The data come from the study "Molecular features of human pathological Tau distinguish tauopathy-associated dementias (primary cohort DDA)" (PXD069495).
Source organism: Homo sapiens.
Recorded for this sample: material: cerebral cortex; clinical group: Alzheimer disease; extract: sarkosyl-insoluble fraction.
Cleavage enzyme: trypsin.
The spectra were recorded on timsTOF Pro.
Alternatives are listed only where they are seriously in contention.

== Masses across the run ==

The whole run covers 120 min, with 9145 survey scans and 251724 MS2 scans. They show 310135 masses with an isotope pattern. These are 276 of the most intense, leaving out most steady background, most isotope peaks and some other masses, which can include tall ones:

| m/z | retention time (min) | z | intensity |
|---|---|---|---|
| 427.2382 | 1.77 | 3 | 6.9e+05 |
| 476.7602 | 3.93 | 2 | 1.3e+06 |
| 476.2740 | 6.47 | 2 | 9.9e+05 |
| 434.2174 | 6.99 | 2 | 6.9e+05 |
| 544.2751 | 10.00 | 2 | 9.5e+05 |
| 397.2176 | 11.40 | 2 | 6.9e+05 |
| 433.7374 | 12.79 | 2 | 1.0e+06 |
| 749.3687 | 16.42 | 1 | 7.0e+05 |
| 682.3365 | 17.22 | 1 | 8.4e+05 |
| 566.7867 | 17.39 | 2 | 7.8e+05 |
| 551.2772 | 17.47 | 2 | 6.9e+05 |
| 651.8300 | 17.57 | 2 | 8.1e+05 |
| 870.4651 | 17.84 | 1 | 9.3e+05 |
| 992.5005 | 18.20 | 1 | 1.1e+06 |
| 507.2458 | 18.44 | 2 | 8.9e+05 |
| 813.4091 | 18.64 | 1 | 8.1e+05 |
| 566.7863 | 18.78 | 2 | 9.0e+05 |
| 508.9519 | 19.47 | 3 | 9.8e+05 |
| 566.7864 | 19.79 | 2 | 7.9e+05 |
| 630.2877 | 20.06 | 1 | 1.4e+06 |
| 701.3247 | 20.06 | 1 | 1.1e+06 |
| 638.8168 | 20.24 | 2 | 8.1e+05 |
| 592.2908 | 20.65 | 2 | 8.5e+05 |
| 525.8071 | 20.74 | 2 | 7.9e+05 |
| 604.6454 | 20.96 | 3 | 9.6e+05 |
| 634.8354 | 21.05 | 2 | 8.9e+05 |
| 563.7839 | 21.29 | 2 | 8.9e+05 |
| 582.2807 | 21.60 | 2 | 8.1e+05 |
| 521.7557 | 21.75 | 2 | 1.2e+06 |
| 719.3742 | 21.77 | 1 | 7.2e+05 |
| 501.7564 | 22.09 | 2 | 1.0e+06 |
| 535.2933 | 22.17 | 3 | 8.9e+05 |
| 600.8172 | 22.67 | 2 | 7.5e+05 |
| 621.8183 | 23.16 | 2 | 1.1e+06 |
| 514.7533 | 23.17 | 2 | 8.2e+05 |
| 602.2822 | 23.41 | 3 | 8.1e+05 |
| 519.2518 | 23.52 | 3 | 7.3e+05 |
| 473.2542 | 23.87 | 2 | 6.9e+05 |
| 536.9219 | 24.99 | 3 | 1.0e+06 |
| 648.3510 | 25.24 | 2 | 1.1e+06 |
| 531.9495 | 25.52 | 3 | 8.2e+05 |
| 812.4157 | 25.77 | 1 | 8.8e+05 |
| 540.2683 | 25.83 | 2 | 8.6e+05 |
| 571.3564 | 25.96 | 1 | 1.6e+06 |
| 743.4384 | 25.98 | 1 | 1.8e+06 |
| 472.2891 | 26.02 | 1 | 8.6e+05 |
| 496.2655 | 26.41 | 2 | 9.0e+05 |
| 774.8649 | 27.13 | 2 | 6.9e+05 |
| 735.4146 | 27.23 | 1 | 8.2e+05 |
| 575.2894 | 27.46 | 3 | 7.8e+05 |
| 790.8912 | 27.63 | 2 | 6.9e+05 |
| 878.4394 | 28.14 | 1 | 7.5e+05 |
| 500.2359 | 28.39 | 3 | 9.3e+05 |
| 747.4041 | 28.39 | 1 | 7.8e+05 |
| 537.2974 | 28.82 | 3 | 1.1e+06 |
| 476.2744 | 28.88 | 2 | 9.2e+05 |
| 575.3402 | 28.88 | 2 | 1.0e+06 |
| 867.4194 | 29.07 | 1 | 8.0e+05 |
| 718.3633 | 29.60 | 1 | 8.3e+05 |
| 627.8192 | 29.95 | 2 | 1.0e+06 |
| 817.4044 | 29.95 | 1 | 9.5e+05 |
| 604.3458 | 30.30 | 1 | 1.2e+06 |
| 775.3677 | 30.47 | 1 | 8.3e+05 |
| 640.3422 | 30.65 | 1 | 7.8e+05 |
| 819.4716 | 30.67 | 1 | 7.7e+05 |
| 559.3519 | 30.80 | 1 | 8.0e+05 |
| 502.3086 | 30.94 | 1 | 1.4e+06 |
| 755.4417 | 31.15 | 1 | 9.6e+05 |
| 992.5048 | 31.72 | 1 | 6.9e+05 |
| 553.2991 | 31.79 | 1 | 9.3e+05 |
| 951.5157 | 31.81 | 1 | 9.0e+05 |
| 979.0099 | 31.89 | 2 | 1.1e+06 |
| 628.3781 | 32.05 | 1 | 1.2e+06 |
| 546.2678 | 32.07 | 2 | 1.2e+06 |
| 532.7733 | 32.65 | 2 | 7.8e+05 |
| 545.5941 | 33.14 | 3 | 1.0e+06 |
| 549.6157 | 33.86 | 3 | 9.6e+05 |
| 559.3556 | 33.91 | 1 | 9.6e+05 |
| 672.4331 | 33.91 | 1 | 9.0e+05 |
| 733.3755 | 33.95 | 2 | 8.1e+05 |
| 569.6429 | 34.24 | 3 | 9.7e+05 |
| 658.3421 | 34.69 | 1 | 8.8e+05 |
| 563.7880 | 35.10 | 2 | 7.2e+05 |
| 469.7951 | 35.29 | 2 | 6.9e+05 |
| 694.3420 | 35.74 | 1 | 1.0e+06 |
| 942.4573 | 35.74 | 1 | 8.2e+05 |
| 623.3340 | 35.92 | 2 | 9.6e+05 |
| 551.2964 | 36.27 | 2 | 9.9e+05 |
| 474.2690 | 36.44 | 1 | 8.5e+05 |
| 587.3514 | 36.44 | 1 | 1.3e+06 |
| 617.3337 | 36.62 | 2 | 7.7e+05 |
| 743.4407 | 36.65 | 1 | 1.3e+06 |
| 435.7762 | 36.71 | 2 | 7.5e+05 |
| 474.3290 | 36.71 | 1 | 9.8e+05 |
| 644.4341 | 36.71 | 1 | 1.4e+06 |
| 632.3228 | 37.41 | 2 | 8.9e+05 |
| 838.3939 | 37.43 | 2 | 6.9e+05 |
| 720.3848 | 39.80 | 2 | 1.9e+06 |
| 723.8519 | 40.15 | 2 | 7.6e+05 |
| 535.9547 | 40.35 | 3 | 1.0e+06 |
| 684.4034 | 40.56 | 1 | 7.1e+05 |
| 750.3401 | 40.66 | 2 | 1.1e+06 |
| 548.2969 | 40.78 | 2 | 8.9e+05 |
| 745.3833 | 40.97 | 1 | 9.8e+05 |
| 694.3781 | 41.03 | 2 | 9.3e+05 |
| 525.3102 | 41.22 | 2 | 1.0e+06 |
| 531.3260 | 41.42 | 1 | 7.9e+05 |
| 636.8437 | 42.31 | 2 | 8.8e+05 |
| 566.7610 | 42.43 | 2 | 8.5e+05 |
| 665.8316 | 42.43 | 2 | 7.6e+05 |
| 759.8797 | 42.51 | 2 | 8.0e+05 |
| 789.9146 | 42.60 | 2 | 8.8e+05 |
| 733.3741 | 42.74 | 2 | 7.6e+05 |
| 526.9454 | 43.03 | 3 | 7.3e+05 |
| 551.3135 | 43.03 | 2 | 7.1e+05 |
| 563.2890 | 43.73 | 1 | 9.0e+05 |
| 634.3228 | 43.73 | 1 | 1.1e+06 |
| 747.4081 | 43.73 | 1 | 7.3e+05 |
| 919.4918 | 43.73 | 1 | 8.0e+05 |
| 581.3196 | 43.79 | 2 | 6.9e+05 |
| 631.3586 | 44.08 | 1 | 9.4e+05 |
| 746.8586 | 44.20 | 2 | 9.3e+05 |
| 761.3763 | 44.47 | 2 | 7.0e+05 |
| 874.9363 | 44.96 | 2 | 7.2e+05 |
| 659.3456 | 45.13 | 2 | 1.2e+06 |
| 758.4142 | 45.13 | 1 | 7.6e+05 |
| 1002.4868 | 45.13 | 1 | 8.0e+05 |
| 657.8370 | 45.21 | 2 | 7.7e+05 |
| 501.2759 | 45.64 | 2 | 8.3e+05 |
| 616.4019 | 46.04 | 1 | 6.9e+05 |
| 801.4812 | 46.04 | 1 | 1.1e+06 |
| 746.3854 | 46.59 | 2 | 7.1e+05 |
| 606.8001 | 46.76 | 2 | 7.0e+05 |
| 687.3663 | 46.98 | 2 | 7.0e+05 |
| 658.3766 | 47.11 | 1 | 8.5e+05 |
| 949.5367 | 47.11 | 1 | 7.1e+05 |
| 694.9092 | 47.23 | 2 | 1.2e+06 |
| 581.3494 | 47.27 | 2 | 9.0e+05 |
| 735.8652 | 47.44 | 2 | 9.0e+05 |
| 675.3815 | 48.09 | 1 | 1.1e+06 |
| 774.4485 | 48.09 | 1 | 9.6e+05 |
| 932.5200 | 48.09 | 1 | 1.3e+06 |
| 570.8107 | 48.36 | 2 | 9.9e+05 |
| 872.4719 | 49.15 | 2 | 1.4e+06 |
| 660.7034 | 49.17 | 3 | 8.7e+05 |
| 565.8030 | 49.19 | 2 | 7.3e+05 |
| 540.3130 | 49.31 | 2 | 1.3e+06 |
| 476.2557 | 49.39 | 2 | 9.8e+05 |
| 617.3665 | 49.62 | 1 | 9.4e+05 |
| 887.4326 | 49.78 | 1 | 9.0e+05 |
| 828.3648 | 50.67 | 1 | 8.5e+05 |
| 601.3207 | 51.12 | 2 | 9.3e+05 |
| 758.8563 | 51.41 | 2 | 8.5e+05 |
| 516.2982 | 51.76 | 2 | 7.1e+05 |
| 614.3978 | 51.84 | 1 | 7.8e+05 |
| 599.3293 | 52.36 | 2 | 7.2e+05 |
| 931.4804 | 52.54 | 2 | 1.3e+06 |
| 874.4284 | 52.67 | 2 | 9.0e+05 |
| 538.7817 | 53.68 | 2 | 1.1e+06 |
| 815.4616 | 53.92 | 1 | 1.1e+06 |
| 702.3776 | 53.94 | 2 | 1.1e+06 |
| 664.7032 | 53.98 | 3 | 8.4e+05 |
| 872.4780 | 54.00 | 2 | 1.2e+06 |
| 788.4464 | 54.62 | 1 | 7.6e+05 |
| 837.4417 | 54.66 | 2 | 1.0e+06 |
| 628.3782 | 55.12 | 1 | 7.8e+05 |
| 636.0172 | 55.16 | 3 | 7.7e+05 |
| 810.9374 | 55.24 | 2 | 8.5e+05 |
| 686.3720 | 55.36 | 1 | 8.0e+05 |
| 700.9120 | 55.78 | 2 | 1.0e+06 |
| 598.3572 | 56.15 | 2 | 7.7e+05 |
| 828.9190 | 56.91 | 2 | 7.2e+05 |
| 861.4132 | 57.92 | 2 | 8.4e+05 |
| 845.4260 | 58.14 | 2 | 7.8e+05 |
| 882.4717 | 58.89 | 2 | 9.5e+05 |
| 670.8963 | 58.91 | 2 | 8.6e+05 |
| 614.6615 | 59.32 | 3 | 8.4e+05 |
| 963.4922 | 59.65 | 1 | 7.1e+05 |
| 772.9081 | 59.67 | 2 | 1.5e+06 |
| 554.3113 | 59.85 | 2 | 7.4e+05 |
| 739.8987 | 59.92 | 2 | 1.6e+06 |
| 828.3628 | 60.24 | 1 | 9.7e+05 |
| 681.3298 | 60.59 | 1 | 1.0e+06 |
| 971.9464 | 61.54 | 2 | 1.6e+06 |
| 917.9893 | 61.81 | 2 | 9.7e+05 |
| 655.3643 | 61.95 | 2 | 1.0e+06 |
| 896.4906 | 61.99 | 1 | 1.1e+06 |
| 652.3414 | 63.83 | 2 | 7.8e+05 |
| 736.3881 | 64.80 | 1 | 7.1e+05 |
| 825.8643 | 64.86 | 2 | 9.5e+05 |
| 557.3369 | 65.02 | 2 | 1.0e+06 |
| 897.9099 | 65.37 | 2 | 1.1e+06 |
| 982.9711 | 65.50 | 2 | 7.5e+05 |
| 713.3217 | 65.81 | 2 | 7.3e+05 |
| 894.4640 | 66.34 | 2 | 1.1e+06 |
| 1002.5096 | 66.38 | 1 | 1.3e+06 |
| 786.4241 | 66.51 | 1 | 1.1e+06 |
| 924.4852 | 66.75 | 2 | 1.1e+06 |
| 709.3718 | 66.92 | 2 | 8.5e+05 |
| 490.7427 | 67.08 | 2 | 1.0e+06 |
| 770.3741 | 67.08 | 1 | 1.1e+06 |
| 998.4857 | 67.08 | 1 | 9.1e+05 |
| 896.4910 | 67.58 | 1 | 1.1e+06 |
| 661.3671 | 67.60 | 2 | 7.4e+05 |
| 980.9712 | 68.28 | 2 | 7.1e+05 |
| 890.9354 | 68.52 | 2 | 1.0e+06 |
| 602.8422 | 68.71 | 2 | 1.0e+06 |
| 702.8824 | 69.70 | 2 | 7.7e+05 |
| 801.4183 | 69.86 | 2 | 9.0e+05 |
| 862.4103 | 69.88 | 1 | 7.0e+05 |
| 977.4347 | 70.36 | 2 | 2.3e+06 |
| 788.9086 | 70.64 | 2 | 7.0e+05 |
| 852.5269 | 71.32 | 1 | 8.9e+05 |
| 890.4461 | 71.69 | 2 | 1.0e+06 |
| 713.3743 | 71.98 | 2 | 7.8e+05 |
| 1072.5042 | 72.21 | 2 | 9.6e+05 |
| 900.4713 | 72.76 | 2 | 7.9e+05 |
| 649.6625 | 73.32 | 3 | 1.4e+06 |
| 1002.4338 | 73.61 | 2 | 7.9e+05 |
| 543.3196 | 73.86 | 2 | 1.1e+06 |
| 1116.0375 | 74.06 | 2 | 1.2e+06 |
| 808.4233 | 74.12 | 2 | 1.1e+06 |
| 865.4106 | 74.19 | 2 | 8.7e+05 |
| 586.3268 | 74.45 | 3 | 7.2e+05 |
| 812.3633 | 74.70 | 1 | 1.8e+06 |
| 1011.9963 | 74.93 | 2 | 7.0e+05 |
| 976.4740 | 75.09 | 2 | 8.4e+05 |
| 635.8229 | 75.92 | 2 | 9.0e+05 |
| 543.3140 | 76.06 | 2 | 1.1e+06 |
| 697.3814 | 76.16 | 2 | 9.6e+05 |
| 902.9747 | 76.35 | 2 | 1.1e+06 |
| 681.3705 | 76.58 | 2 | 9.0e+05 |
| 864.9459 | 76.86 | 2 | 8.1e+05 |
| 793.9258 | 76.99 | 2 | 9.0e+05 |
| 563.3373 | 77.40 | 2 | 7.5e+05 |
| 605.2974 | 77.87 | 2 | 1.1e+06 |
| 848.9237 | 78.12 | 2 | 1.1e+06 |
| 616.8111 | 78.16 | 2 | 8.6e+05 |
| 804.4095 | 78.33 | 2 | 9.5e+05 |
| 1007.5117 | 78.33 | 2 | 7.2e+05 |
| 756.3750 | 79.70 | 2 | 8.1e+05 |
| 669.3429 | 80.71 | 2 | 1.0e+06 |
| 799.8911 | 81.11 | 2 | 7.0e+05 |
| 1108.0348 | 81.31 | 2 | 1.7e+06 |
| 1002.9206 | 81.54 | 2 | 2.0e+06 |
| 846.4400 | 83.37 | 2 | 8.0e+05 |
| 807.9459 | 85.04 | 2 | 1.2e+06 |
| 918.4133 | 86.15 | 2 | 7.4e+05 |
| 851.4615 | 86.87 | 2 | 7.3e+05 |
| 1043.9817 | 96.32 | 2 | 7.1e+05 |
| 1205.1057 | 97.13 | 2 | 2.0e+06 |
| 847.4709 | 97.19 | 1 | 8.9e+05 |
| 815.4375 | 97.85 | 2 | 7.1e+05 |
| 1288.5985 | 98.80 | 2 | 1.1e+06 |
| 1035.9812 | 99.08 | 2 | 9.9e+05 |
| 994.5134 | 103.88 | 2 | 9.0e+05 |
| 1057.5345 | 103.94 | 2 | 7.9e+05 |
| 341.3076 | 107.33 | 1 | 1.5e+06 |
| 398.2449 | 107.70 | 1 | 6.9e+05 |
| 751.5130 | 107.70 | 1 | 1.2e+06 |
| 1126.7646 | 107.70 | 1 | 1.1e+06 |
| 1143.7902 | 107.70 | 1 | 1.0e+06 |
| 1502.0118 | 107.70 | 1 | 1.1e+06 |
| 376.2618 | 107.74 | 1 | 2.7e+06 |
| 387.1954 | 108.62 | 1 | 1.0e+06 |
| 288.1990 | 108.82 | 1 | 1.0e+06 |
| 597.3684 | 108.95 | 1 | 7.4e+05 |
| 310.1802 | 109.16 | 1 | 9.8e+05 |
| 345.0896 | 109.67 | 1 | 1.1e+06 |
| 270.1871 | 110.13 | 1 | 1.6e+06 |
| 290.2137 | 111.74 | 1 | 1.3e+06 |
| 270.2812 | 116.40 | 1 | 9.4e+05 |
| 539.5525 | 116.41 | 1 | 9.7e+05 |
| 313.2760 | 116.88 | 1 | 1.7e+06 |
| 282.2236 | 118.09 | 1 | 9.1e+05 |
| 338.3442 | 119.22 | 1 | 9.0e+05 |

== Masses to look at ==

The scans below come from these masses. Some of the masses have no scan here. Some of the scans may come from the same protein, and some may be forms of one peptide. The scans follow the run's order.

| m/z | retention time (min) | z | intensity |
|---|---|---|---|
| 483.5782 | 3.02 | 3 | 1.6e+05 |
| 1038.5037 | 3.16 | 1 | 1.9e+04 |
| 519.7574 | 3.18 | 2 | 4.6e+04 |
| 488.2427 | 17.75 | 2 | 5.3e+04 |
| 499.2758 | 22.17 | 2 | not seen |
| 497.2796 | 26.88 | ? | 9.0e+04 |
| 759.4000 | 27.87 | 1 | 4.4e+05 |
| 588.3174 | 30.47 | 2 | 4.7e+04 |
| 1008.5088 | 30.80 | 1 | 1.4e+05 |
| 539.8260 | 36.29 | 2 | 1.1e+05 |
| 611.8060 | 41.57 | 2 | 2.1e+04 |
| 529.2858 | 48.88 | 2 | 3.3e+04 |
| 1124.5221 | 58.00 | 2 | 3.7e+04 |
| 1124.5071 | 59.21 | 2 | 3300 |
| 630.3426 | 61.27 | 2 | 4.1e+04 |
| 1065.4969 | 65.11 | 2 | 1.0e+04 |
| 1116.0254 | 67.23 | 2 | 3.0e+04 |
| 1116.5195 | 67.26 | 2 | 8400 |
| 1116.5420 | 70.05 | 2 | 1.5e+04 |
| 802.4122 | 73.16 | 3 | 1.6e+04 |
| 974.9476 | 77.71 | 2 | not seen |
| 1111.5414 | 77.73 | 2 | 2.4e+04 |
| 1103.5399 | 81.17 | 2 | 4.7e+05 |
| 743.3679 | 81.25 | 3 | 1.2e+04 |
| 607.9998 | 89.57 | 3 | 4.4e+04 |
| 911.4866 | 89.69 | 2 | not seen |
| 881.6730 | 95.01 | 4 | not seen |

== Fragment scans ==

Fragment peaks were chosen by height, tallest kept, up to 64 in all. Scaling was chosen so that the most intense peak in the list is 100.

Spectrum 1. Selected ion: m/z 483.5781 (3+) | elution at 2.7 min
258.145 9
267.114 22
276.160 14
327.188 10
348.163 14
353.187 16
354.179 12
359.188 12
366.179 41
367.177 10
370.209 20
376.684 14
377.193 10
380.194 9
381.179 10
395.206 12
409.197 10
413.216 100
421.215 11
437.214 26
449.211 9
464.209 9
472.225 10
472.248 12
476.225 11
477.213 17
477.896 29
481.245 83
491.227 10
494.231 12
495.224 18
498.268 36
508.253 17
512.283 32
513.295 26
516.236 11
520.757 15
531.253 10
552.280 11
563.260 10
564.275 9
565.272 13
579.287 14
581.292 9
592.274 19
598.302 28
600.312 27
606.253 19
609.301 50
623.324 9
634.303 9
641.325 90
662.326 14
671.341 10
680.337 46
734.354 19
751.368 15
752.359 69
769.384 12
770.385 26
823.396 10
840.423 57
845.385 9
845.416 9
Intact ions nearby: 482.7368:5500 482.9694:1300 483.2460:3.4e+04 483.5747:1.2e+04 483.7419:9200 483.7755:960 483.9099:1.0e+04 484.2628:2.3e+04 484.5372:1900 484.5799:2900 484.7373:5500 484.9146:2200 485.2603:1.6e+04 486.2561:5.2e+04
Likeliest peptide: T(-h2o)ATPQQAQEVHEK [0.45]; TAT(-h2o)PQQAQEVHEK [0.45]
The fragments leave the site open.
What each peak is (first sequence): 276.160 y2 | 413.216 y3 | 512.283 y4 | 641.325 y5 | 769.384 y6 | 840.423 y7 | 353.187 b4 | 481.245 b5 | 609.301 b6 | 680.337 b7 | 258.145 y2-H2O | 395.206 y3-H2O | 623.324 y5-H2O | 751.368 y6-H2O | 752.359 y6-NH3 | 376.684 y6-NH3++ | 823.396 y7-NH3 | 476.225 y8-NH3++ | 464.209 b5-NH3 | 592.274 b6-NH3 | 662.326 b7-H2O | 477.896 prec-NH3+++ | 354.179 PQQ internal | 366.179 EVH internal | 495.224 EVHE internal

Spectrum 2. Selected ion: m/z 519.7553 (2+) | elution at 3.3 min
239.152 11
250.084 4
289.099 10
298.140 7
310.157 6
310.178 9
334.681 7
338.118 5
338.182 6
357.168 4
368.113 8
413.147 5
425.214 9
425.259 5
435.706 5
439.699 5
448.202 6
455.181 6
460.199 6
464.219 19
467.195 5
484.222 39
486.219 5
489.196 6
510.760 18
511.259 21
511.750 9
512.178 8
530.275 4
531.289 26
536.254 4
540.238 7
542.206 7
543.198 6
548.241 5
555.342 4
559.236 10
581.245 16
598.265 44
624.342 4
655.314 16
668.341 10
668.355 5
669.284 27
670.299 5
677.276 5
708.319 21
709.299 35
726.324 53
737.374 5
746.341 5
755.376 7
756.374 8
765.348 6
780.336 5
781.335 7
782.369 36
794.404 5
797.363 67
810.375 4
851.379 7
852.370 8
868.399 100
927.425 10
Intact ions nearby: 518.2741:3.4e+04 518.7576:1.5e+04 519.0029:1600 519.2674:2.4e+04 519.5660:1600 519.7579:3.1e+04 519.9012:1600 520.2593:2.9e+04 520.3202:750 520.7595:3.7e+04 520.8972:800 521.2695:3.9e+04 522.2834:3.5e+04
Likeliest peptide: AVAAQNC(pam)YK [0.99]
What each peak is: 310.178 y2 | 484.222 y3 | 598.265 y4 | 726.324 y5 | 797.363 y6 | 868.399 y7 | 467.195 y3-NH3 | 581.245 y4-NH3 | 709.299 y5-NH3 | 780.336 y6-NH3 | 851.379 y7-NH3 | 289.099 NC(pam) internal | 338.118 C(pam)Y internal

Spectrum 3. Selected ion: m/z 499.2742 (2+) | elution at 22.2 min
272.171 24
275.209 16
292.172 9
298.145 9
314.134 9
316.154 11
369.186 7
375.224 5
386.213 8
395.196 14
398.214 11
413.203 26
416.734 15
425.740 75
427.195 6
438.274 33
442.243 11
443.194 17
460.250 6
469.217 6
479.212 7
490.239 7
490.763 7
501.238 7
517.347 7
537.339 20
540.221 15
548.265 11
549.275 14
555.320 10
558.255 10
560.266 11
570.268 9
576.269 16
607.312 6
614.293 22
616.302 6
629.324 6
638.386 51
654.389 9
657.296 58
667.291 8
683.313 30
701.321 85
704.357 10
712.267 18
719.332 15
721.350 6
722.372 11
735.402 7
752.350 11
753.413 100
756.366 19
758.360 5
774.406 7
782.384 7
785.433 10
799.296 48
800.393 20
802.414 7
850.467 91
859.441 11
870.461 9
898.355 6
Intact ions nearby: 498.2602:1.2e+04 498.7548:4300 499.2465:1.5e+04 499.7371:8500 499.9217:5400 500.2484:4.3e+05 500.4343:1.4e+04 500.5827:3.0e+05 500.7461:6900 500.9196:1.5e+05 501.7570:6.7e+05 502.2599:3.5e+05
Likeliest peptide: FPDTVYKK [0.99]
What each peak is: 275.209 y2 | 438.274 y3 | 537.339 y4 | 638.386 y5 | 753.413 y6 | 850.467 y7 | 425.740 y7++ | 560.266 b5 | 735.402 y6-H2O | 416.734 y7-H2O++ | 443.194 b4-H2O | 490.763 prec-NH3++ | 314.134 PDT internal | 413.203 PDTV internal | 479.212 DTVY internal | 576.269 PDTVY internal | 704.357 PDTVYK internal

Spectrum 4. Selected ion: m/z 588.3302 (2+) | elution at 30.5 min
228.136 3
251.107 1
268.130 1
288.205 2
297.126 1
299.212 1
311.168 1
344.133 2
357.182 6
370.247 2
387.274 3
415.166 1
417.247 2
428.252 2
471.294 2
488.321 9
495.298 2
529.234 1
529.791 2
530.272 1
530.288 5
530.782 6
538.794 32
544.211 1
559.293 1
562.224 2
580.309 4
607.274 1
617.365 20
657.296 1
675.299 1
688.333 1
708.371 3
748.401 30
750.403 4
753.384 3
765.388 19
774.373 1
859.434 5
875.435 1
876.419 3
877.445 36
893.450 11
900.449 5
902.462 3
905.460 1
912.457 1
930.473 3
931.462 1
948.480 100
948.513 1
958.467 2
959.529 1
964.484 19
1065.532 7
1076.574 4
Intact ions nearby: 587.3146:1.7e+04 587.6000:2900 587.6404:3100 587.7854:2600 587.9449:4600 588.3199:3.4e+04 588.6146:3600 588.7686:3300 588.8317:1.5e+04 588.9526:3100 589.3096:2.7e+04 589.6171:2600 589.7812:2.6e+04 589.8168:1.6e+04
Likeliest peptide: VKAEMETLVR [0.99]
What each peak is: 387.274 y3 | 488.321 y4 | 617.365 y5 | 748.401 y6 | 877.445 y7 | 948.480 y8 | 1076.574 y9 | 538.794 y9++ | 299.212 b3 | 428.252 b4 | 559.293 b5 | 688.333 b6 | 902.462 b8 | 370.247 y3-NH3 | 471.294 y4-NH3 | 859.434 y7-H2O | 930.473 y8-H2O | 931.462 y8-NH3 | 529.791 y9-H2O++ | 530.272 y9-NH3++

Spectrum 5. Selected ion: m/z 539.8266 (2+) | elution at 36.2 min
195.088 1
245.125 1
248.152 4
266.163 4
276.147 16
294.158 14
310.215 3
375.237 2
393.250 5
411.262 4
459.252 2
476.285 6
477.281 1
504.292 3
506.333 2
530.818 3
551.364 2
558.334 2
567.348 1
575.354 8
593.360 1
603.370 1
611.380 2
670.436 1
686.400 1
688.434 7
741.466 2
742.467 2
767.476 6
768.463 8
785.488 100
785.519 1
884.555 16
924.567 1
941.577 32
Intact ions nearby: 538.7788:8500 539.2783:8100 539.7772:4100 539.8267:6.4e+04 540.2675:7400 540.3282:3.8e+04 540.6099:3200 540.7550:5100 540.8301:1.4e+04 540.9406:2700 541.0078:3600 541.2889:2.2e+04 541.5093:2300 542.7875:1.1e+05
Likeliest peptide: HGVPLVTISR [0.99]
What each peak is: 375.237 y3 | 476.285 y4 | 575.354 y5 | 688.434 y6 | 785.488 y7 | 393.250 y7++ | 884.555 y8 | 941.577 y9 | 195.088 b2 | 294.158 b3 | 504.292 b5 | 603.370 b6 | 245.125 y2-NH3 | 459.252 y4-NH3 | 558.334 y5-NH3 | 670.436 y6-H2O | 767.476 y7-H2O | 768.463 y7-NH3 | 924.567 y9-NH3 | 276.147 b3-H2O | 686.400 b7-H2O | 266.163 a3 | 530.818 prec-H2O++ | 310.215 VPL internal | 411.262 PLVT internal | 611.380 PLVTIS internal

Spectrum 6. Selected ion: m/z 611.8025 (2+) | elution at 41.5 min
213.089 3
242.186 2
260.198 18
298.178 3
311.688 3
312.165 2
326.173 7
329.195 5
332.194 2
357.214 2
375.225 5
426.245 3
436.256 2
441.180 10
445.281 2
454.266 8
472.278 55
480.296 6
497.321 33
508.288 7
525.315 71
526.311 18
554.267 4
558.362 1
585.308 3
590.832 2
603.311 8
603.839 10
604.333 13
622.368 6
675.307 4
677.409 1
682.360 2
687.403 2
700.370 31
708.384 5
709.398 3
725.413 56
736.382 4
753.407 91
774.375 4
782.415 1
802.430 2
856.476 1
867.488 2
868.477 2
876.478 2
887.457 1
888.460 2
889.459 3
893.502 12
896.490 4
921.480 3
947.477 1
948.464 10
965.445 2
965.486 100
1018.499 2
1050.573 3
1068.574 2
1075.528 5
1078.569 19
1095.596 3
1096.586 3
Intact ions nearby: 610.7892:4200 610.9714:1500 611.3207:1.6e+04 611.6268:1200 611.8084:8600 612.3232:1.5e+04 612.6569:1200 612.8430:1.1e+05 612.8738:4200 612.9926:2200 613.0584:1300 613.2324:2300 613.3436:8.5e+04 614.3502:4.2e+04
Likeliest peptide: FGESDELIGQK [0.90]
What each peak is: 332.194 y3 | 445.281 y4 | 558.362 y5 | 687.403 y6 | 802.430 y7 | 889.459 y8 | 1018.499 y9 | 1075.528 y10

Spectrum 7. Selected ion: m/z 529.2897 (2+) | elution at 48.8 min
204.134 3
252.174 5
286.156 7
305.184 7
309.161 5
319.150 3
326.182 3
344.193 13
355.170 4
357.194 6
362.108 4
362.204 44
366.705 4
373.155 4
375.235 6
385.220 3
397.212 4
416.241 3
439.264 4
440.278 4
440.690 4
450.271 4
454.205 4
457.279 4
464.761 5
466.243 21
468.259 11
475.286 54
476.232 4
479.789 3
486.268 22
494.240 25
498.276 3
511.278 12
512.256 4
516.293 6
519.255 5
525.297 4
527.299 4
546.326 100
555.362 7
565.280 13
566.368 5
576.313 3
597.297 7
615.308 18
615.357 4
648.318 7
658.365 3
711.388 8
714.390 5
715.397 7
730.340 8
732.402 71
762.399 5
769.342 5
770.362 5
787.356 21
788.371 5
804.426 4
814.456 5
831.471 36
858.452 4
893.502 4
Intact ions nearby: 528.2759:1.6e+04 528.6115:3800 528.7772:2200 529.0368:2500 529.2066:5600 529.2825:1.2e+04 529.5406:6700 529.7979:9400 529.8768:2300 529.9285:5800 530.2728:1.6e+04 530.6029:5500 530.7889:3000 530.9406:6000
Likeliest peptide: EPVWAIGTGK [0.99]
What each peak is: 204.134 y2 | 305.184 y3 | 362.204 y4 | 475.286 y5 | 546.326 y6 | 732.402 y7 | 366.705 y7++ | 831.471 y8 | 416.241 y8++ | 464.761 y9++ | 512.256 b4 | 344.193 y4-H2O | 457.279 y5-H2O | 714.390 y7-H2O | 814.456 y8-NH3 | 494.240 b4-H2O | 565.280 b5-H2O | 286.156 VW internal | 357.194 VWA internal

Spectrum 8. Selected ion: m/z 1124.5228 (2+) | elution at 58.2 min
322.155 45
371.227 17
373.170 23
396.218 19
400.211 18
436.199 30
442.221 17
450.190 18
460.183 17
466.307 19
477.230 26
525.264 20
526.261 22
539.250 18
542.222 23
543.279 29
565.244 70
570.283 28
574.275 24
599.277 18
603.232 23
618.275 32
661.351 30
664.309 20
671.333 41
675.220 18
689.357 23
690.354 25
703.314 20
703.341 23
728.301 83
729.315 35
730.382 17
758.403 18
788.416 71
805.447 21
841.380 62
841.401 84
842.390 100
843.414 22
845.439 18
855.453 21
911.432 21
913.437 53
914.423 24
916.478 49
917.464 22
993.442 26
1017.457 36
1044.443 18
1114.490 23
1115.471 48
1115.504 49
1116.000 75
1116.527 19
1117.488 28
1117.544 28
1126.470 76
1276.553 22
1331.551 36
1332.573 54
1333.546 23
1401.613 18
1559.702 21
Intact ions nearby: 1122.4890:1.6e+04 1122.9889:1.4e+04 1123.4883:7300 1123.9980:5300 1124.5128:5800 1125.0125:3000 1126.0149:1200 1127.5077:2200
Likeliest peptide: TISASTQVQGGDFN(deam)LYENM(ox)R [0.85]
What each peak is: 322.155 y2 | 436.199 y3 | 565.244 y4 | 728.301 y5 | 841.380 y6 | 1332.573 y11 | 1559.702 y13 | 1017.457 y18++ | 689.357 b7 | 788.416 b8 | 916.478 b9 | 664.309 y5-CH4SO | 543.279 b6-H2O | 671.333 b7-H2O | 661.351 a7 | 1115.504 prec-H2O++ | 1116.000 prec-NH3++ | 539.250 FN(deam)LY internal

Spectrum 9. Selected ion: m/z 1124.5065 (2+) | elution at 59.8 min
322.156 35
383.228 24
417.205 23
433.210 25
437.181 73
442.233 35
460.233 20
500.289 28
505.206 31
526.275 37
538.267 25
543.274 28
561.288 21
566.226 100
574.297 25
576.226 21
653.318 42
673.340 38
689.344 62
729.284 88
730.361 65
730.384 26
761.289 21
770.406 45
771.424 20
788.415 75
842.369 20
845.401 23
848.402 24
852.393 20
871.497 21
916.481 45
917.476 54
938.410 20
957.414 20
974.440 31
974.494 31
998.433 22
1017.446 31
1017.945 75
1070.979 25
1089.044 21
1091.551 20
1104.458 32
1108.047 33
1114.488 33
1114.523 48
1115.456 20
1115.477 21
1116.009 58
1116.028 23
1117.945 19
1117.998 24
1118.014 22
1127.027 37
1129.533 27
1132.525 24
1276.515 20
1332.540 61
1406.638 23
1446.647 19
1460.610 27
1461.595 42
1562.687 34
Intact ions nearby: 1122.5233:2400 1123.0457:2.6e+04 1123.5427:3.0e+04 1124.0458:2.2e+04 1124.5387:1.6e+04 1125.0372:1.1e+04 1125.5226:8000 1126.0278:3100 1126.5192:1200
The same precursor as scan 8, but 2 min later. A modification may sit on another residue here, which would move the fragments between the two sites. Shared peaks include scan 8's b7, b8, b9, y2 and y18++.
Likeliest peptide: TISASTQVQGGDFNLYEN(deam)M(ox)R [0.90]; TISASTQVQGGDFNLYENM(ox)R(cit) [0.10]
The fragments leave the site open.
What each peak is (first sequence): 322.156 y2 | 437.181 y3 | 566.226 y4 | 729.284 y5 | 842.369 y6 | 1332.540 y11 | 1460.610 y12 | 938.410 y16++ | 1017.446 y18++ | 460.233 b5 | 561.288 b6 | 689.344 b7 | 788.415 b8 | 916.481 b9 | 1406.638 b14 | 442.233 b5-H2O | 543.274 b6-H2O | 770.406 b8-H2O | 1116.009 prec-NH3++ | 538.267 FNLY internal

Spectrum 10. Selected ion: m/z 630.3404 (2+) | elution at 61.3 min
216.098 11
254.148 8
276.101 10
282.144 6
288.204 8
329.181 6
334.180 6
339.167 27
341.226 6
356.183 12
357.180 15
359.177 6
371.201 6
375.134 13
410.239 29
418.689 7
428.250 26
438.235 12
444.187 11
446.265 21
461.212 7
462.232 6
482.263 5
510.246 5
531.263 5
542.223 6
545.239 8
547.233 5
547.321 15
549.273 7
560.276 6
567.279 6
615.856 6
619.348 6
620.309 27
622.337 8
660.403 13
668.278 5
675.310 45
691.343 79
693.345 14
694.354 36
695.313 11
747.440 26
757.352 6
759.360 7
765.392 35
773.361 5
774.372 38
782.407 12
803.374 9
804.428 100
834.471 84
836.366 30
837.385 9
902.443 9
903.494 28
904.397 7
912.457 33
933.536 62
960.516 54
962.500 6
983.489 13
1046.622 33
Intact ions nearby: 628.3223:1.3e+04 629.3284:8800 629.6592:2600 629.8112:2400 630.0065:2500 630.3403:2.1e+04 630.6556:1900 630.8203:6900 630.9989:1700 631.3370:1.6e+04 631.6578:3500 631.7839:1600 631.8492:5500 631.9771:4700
Likeliest peptide: EGLGVIAC(pam)IGEK [0.99]
What each peak is: 446.265 y4 | 620.309 y5 | 691.343 y6 | 804.428 y7 | 903.494 y8 | 960.516 y9 | 357.180 b4 | 428.250 y4-H2O | 282.144 b3-H2O | 339.167 b4-H2O | 438.235 b5-H2O | 329.181 a4 | 359.177 IAC(pam) internal

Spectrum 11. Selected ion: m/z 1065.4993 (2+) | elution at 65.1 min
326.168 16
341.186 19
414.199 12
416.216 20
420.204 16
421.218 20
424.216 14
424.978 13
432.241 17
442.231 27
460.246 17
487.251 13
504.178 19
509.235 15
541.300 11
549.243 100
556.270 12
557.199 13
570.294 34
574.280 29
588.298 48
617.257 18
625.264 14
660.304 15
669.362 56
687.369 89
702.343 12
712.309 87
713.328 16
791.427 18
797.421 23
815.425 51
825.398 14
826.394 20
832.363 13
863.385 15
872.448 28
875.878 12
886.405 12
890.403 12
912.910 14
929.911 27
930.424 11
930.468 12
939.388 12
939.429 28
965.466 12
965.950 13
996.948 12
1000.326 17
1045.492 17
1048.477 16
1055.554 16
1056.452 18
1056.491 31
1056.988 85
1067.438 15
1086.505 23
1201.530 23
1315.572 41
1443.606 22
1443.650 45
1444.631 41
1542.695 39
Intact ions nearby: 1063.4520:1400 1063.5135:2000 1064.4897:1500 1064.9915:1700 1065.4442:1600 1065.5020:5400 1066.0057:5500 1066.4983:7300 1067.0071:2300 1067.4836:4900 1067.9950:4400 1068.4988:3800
Likeliest peptide: ISASTQVQGGDFNLYENMR [0.99]
What each peak is: 420.204 y3 | 549.243 y4 | 712.309 y5 | 825.398 y6 | 939.429 y7 | 1086.505 y8 | 1201.530 y9 | 1315.572 y11 | 1443.650 y12 | 1542.695 y13 | 886.405 y15++ | 929.911 y16++ | 460.246 b5 | 588.298 b6 | 687.369 b7 | 815.425 b8 | 872.448 b9 | 713.328 y12-H2O++ | 341.186 b4-H2O | 442.231 b5-H2O | 570.294 b6-H2O | 669.362 b7-H2O | 797.421 b8-H2O | 1056.491 prec-H2O++ | 1056.988 prec-NH3++ | 416.216 STQV internal

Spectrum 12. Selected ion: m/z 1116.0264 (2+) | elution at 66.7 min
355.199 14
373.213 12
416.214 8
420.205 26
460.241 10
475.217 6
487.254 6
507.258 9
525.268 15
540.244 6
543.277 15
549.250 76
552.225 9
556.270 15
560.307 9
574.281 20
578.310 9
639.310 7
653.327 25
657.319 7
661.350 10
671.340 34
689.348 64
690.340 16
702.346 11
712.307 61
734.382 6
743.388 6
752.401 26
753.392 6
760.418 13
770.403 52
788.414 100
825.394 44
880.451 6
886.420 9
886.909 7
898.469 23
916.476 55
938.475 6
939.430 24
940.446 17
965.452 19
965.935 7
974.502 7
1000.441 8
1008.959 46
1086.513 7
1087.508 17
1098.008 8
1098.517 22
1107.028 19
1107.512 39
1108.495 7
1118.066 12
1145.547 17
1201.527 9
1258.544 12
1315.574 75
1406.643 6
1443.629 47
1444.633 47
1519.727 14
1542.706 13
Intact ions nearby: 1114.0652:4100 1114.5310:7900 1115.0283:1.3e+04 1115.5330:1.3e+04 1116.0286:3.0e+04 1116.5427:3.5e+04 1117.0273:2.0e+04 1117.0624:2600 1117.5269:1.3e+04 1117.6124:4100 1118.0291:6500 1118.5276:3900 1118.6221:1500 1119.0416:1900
Against scan 11, the neutral mass is about 101.05 Da heavier. Recurring here: scan 11's y6, y7, y8, y9, y11, y12, y13 and y15++. Moved by the same mass: that scan's b6 to 689.348 (b7 here), b7 to 788.414 (b8 here), b8 to 916.476 (b9 here).
Likeliest peptide: TISASTQVQGGDFNLYENMR [0.99]
What each peak is: 420.205 y3 | 549.250 y4 | 712.307 y5 | 825.394 y6 | 939.430 y7 | 1086.513 y8 | 1201.527 y9 | 1258.544 y10 | 1315.574 y11 | 1443.629 y12 | 1542.706 y13 | 886.420 y15++ | 965.452 y17++ | 1008.959 y18++ | 373.213 b4 | 460.241 b5 | 689.348 b7 | 788.414 b8 | 916.476 b9 | 1145.547 b12 | 1406.643 b14 | 1519.727 b15 | 1000.441 y18-NH3++ | 355.199 b4-H2O | 543.277 b6-H2O | 671.340 b7-H2O | 770.403 b8-H2O | 898.469 b9-H2O | 661.350 a7 | 760.418 a8 | 1107.028 prec-H2O++ | 1107.512 prec-NH3++ | 416.214 STQV internal | 1444.633 y12 13C

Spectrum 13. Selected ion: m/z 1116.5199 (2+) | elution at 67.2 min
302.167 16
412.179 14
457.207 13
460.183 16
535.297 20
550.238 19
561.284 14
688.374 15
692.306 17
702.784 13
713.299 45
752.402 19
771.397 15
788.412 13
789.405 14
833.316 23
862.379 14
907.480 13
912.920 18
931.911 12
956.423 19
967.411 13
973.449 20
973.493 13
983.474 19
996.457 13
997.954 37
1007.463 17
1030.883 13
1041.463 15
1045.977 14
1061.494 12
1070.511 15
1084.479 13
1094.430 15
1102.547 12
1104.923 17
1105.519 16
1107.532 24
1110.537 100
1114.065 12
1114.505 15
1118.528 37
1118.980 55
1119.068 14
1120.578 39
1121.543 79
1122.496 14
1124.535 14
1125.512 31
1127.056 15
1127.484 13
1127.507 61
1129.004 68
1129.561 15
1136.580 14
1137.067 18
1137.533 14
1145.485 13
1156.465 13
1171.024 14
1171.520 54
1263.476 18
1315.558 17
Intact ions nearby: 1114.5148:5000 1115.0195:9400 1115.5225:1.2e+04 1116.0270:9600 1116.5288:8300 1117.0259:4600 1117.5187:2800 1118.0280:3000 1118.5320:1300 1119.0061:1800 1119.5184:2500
Likeliest peptide: TISASTQVQGGDFNLYEN(deam)MR [0.25]; TISASTQVQGGDFNLYENMR(cit) [0.20]
The fragments leave the site open.
What each peak is (first sequence): 550.238 y4 | 713.299 y5 | 302.167 b3 | 561.284 b6 | 788.412 b8 | 973.493 b10 | 771.397 b8-NH3 | 1107.532 prec-H2O++

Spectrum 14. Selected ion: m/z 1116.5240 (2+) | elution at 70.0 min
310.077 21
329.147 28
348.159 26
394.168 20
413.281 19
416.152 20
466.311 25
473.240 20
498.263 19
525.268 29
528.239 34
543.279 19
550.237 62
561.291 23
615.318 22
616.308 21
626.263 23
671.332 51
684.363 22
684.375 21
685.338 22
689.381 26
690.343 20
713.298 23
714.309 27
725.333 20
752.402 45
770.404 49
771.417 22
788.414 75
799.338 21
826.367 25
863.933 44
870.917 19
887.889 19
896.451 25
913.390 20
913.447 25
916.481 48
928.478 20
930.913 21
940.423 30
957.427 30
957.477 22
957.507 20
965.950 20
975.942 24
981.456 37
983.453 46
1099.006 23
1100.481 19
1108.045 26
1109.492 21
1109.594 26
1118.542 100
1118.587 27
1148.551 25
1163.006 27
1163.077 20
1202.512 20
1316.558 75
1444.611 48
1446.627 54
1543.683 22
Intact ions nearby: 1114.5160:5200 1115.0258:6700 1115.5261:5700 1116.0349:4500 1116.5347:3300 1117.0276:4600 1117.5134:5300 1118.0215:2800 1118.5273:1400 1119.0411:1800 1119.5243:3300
Against scan 12, this peptide measures about 1.00 Da heavier. The peaks in common include that scan's b8 and b9. Moved by the same mass: that scan's y4 to 550.237, y5 to 713.298, y7 to 940.423, y9 to 1202.512, y11 to 1316.558.
Likeliest peptide: TISASTQVQGGDFNLYEN(deam)MR [0.90]
What each peak is: 550.237 y4 | 713.298 y5 | 826.367 y6 | 940.423 y7 | 1202.512 y9 | 1316.558 y11 | 1444.611 y12 | 1543.683 y13 | 965.950 y17++ | 561.291 b6 | 788.414 b8 | 916.481 b9 | 714.309 y12-NH3++ | 957.427 y17-NH3++ | 543.279 b6-H2O | 671.332 b7-H2O | 770.404 b8-H2O

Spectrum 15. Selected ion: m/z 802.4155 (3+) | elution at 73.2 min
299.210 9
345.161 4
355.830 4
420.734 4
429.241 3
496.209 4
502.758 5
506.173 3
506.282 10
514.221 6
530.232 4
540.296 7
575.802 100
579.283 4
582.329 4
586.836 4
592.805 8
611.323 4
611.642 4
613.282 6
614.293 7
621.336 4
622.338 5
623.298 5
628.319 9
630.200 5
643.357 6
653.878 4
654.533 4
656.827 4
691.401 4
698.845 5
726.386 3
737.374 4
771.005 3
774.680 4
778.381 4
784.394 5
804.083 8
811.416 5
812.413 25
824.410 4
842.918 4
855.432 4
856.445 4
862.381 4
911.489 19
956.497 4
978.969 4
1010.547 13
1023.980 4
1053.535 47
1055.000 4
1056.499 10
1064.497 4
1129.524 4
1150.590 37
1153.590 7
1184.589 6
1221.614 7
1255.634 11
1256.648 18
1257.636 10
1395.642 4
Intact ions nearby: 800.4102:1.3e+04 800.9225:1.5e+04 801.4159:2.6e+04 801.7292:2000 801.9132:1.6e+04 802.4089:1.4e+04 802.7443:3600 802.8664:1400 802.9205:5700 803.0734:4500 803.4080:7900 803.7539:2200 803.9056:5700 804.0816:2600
Likeliest peptide: AKVPADTEVVC(pam)APPTAYIDFAR [0.99]
What each peak is: 621.336 y5 | 784.394 y6 | 855.432 y7 | 956.497 y8 | 1053.535 y9 | 1150.590 y10 | 575.802 y10++ | 1221.614 y11 | 611.323 y11++ | 299.210 b3 | 582.329 b6 | 812.413 b8 | 911.489 b9 | 1010.547 b10 | 1184.589 b11 | 592.805 b11++ | 1255.634 b12 | 628.319 b12++ | 811.416 b16++ | 345.161 VC(pam)A internal | 613.282 PADTEV internal

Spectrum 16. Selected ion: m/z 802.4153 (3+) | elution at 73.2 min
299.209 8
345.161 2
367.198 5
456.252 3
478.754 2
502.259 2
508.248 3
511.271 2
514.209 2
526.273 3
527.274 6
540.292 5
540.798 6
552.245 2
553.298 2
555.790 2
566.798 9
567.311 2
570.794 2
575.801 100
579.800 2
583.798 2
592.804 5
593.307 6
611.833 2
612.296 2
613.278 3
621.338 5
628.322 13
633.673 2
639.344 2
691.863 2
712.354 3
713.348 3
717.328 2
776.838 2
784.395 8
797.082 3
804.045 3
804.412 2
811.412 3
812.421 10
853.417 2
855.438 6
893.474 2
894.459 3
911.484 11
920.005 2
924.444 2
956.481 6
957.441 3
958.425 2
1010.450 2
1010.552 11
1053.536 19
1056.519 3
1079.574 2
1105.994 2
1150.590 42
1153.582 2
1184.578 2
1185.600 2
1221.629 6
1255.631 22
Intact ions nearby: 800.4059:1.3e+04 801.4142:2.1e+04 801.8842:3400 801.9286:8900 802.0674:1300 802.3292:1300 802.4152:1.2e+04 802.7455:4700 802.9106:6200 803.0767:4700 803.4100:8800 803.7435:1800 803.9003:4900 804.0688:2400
The same precursor as scan 15 and at about the same time. Shared peaks include scan 15's y5, y6, y7, y8, y9, y10, y10++ and y11.
Likeliest peptide: AKVPADTEVVC(pam)APPTAYIDFAR [0.99]
What each peak is: 508.248 y4 | 621.338 y5 | 784.395 y6 | 855.438 y7 | 956.481 y8 | 478.754 y8++ | 1053.536 y9 | 527.274 y9++ | 1150.590 y10 | 575.801 y10++ | 1221.629 y11 | 299.209 b3 | 812.421 b8 | 911.484 b9 | 456.252 b9++ | 1010.552 b10 | 1184.578 b11 | 592.804 b11++ | 1255.631 b12 | 628.322 b12++ | 811.412 b16++ | 566.798 y10-H2O++ | 853.417 y15-NH3++ | 893.474 b9-H2O | 894.459 b9-NH3 | 583.798 b11-H2O++ | 345.161 VC(pam)A internal | 367.198 APPT internal | 593.307 b11++ 13C

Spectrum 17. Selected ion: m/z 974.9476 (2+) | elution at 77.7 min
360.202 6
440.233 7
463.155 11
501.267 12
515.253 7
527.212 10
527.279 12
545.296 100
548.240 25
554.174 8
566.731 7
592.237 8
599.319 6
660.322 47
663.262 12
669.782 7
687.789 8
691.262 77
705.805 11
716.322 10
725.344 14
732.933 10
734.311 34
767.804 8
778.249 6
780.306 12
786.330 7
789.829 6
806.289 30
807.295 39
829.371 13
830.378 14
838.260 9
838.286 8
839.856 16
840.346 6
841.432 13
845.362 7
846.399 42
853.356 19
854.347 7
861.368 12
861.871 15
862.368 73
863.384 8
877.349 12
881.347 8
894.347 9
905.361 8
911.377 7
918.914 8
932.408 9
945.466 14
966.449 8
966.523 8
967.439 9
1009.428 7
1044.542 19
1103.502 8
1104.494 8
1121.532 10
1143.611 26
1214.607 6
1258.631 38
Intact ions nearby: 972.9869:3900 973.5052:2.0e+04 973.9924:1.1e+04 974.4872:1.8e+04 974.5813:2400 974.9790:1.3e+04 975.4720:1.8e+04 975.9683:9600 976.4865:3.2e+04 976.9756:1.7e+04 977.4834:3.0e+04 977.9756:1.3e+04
Likeliest peptide: IIPGADADVVVWDPEATK with an iron(III) ion in place of three protons (+52.911 Da) (unlocalised) [0.40]
What each peak is: 545.296 y5 | 660.322 y6 | 846.399 y7 | 945.466 y8 | 1044.542 y9 | 1143.611 y10 | 1258.631 y11 | 861.871 y16++ | 691.262 b7 | 806.289 b8 | 905.361 b9 | 1103.502 b11 | 527.279 y5-H2O | 829.371 y7-NH3 | 853.356 y16-NH3++ | 966.449 prec-NH3++ | 830.378 y7-NH3 13C

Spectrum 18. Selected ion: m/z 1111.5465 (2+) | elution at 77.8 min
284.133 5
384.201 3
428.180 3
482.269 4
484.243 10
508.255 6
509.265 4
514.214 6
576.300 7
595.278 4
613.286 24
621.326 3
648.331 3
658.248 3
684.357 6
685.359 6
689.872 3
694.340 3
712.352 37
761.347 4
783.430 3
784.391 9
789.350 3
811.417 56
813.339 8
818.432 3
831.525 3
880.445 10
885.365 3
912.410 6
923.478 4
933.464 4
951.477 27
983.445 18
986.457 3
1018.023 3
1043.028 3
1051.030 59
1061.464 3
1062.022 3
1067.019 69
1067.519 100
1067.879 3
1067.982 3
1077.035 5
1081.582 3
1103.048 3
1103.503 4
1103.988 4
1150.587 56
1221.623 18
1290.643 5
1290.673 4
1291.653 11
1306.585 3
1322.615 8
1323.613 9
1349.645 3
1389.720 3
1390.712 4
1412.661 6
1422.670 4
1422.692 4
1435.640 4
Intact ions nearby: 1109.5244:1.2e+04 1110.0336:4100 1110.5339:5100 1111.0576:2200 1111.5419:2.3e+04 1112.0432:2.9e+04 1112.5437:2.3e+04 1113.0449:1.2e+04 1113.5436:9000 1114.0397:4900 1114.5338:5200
Likeliest peptide: unidentified

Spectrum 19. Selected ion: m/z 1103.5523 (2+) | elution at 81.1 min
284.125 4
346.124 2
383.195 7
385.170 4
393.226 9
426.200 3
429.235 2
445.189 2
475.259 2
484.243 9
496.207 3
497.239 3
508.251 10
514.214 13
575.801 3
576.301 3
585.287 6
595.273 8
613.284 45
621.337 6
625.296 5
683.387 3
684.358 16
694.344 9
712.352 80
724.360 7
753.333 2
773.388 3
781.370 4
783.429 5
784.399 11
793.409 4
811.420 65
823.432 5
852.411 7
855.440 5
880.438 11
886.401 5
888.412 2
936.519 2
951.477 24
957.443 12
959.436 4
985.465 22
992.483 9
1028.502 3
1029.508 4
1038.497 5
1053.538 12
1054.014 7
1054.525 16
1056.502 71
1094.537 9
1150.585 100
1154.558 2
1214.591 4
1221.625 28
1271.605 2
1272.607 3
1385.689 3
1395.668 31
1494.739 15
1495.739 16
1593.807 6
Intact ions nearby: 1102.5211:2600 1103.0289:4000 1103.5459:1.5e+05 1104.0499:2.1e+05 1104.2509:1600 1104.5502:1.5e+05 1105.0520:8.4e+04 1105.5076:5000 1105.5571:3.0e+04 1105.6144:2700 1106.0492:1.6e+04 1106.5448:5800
Relative to scan 16, the neutral mass is about 199.13 Da lighter. Recurring here: that scan's y4, y5, y6, y7, y9, y10, y10++ and y11. Moved by the same mass: scan 16's b8 to 613.284 (b6 here), b9 to 712.352 (b7 here), b10 to 811.420 (b8 here), b11 to 985.465 (b9 here), b12 to 1056.502 (b10 here).
Likeliest peptide: VPADTEVVC(pam)APPTAYIDFAR [0.99]
What each peak is: 393.226 y3 | 508.251 y4 | 621.337 y5 | 784.399 y6 | 855.440 y7 | 1053.538 y9 | 1150.585 y10 | 575.801 y10++ | 1221.625 y11 | 1395.668 y12 | 1494.739 y13 | 1593.807 y14 | 1054.014 y19++ | 383.195 b4 | 484.243 b5 | 613.284 b6 | 712.352 b7 | 811.420 b8 | 985.465 b9 | 1056.502 b10 | 595.273 b6-H2O | 694.344 b7-H2O | 793.409 b8-H2O | 1038.497 b10-H2O | 585.287 a6 | 684.358 a7 | 783.429 a8 | 1094.537 prec-H2O++ | 284.125 PAD internal | 346.124 DTE internal | 385.170 PADT internal | 429.235 TEVV internal | 514.214 PADTE internal | 576.301 y10++ 13C | 1054.525 y19++ 13C | 1495.739 y13 13C

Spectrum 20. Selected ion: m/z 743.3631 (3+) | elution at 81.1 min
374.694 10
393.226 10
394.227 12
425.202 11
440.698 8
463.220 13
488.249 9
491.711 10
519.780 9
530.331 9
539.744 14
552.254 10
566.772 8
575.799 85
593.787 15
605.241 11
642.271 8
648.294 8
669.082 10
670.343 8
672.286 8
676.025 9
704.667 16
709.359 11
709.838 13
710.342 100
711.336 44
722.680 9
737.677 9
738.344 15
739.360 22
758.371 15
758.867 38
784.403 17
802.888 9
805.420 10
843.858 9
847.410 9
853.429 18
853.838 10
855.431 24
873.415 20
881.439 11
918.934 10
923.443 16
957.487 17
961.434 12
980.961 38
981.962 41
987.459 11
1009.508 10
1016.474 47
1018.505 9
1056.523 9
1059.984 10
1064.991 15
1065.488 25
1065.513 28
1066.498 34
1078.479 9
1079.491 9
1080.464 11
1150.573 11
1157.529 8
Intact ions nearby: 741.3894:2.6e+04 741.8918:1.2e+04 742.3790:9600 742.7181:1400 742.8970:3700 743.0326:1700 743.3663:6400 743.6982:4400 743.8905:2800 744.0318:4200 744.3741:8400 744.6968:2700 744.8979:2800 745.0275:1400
Likeliest peptide: VPADTEVVC(pam)APPTAYIDFAR + a sodium ion in place of a proton (+21.982 Da) (site open) [0.40]
What each peak is: 393.226 y3 | 784.403 y6 | 855.431 y7 | 1150.573 y10 | 575.799 y10++ | 923.443 y16++ | 980.961 y17++ | 1016.474 y18++ | 1064.991 y19++ | 1078.479 b10 | 739.360 y13-NH3++ | 1157.529 b11-H2O | 737.677 prec-NH3+++ | 463.220 AYID internal | 1065.488 y19++ 13C | 1079.491 b10 13C

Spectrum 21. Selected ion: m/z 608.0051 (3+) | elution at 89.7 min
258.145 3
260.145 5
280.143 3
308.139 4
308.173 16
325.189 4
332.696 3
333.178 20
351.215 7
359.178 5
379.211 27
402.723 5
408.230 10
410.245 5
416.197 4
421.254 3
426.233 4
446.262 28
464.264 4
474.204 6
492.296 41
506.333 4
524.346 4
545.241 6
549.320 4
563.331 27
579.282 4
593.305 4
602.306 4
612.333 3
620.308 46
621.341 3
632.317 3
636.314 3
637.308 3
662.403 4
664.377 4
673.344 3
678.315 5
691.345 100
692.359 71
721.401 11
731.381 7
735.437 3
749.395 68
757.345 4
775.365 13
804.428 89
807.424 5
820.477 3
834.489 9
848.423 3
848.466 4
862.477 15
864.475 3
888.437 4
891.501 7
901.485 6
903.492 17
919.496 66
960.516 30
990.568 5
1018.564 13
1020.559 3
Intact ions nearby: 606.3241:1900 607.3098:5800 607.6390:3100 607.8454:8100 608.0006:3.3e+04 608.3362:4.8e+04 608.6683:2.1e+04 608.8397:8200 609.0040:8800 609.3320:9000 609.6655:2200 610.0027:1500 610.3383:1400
Compared with scan 10, this peptide measures about 562.33 Da heavier. Shared peaks include scan 10's y4, y5, y6, y7, y8 and y9. Shifted by that mass: that scan's b4 to 919.496 (b10 here).
Likeliest peptide: VAHALAEGLGVIAC(pam)IGEK [0.99]
What each peak is: 333.178 y3 | 446.262 y4 | 620.308 y5 | 691.345 y6 | 804.428 y7 | 402.723 y7++ | 903.492 y8 | 960.516 y9 | 308.173 b3 | 379.211 b4 | 492.296 b5 | 563.331 b6 | 749.395 b8 | 862.477 b9 | 919.496 b10 | 1018.564 b11 | 258.145 y2-H2O | 602.306 y5-H2O | 673.344 y6-H2O | 621.341 y12-H2O++ | 731.381 b8-H2O | 901.485 b10-H2O | 351.215 a4 | 721.401 a8 | 834.489 a9 | 891.501 a10 | 990.568 a11 | 280.143 AHA internal | 359.178 IAC(pam) internal | 416.197 AC(pam)IG internal | 474.204 C(pam)IGE internal

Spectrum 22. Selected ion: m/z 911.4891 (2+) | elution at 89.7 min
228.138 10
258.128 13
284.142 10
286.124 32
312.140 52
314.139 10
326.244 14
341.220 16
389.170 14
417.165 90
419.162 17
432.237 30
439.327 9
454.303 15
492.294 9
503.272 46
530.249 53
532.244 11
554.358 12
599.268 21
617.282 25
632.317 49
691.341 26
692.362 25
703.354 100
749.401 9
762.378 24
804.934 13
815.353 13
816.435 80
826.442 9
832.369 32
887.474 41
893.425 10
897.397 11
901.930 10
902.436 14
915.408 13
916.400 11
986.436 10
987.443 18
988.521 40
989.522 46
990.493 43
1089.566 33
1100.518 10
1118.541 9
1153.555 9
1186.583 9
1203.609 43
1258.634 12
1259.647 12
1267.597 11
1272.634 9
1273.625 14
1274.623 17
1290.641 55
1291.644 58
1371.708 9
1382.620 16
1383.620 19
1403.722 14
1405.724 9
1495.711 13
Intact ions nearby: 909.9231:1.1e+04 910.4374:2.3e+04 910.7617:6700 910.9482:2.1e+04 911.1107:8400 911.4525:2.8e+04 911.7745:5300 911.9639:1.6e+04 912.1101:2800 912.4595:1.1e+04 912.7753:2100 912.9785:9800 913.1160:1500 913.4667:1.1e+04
Likeliest peptide: LVILDNYDLASEWAAK picked at isotope +1 [0.85]
What each peak is: 691.341 y6 | 762.378 y7 | 990.493 y9 | 1153.555 y10 | 1267.597 y11 | 1382.620 y12 | 1495.711 y13 | 326.244 b3 | 439.327 b4 | 554.358 b5 | 1383.620 y12 13C

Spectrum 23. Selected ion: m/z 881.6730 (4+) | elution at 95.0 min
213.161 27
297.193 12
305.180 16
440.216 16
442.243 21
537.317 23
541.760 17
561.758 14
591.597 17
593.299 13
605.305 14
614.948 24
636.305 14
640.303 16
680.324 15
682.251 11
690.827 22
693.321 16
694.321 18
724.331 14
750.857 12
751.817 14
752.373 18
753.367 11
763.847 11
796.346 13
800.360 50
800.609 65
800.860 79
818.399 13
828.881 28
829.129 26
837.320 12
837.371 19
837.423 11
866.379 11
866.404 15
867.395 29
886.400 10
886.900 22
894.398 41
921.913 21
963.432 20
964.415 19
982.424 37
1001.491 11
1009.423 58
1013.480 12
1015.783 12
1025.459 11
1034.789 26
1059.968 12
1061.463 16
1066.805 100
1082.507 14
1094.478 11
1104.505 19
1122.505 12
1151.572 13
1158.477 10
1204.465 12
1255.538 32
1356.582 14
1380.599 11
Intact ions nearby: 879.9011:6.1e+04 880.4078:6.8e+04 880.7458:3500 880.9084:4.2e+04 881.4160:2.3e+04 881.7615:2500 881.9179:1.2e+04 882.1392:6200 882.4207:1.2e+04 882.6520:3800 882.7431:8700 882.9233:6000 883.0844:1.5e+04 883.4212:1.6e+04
Likeliest peptide: LVIPGGIDTSTHFHQTFMNATC(pam)VDDFYHGTK [0.90]
What each peak is: 305.180 y3 | 442.243 y4 | 605.305 y5 | 752.373 y6 | 867.395 y7 | 982.424 y8 | 1255.538 y10 | 1356.582 y11 | 1066.805 y28+++ | 800.360 y28++++ | 1104.505 y29+++ | 213.161 b2 | 964.415 y8-H2O | 1158.477 y19-NH3++ | 440.216 PGGID internal | 800.609 y28++++ 13C | 800.860 y28++++ 13C2

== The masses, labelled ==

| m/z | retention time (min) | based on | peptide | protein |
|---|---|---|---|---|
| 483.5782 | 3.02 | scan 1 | T(-h2o)ATPQQAQEVHEK (site uncertain) | TPI1 |
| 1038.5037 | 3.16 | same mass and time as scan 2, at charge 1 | AVAAQNC(pam)YK | TPI1 |
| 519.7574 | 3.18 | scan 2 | AVAAQNC(pam)YK | TPI1 |
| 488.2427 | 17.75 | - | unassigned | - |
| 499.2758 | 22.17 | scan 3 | FPDTVYKK | DPYSL5 |
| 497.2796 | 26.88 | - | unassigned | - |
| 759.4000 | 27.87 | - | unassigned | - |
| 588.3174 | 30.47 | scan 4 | VKAEMETLVR | DPYSL5 |
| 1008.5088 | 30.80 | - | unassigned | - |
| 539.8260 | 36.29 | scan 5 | HGVPLVTISR | DPYSL5 (or a close relative) |
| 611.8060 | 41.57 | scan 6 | FGESDELIGQK | TPI1 |
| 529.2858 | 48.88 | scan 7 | EPVWAIGTGK | TPI1 |
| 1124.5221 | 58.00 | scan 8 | TISASTQVQGGDFN(deam)LYENM(ox)R | DPYSL5 |
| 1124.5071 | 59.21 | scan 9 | TISASTQVQGGDFNLYEN(deam)M(ox)R (site uncertain) | DPYSL5 |
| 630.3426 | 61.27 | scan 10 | EGLGVIAC(pam)IGEK | TPI1 |
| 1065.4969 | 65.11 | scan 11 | ISASTQVQGGDFNLYENMR | DPYSL5 |
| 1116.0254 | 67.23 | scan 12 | TISASTQVQGGDFNLYENMR | DPYSL5 |
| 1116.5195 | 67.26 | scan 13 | TISASTQVQGGDFNLYEN(deam)MR (only a guess) | DPYSL5, if the peptide is right |
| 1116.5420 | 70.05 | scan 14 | TISASTQVQGGDFNLYEN(deam)MR | DPYSL5 |
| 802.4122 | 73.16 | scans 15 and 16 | AKVPADTEVVC(pam)APPTAYIDFAR | TPI1 |
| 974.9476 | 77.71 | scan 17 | IIPGADADVVVWDPEATK and an iron(III) ion in place of three protons (+52.911 Da), position not fixed by the fragments (only a guess) | DPYSL5, if the peptide is right |
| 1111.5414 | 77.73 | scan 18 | unassigned | - |
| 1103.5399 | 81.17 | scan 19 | VPADTEVVC(pam)APPTAYIDFAR | TPI1 |
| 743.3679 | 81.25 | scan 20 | VPADTEVVC(pam)APPTAYIDFAR, carrying a sodium ion in place of a proton (+21.982 Da) at an undetermined site (only a guess) | TPI1, if the peptide is right |
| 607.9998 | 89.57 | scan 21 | VAHALAEGLGVIAC(pam)IGEK | TPI1 |
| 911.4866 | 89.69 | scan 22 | LVILDNYDLASEWAAK picked at isotope +1 | GNPDA2 |
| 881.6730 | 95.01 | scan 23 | LVIPGGIDTSTHFHQTFMNATC(pam)VDDFYHGTK | DPYSL5 |

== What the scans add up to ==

- Scans 1, 2, 6, 7, 10, 15, 16, 19 and 21: 8 peptides of Triosephosphate isomerase (TPI1, P60174). These scans cover residues 32-53, 61-69, 103-131 and 166-188 of its 249 residues. Scan 20 may belong here too.
- Scans 3, 4, 5, 8, 9, 11, 12, 14 and 23: 6 peptides of Dihydropyrimidinase-related protein 5 (DPYSL5, Q9BPU6). These scans cover residues 57-87, 141-150, 412-431, 433-442 and 467-474 of its 564 residues. 1 of the peptides could also come from a close relative. Scans 13 and 17 may belong here too.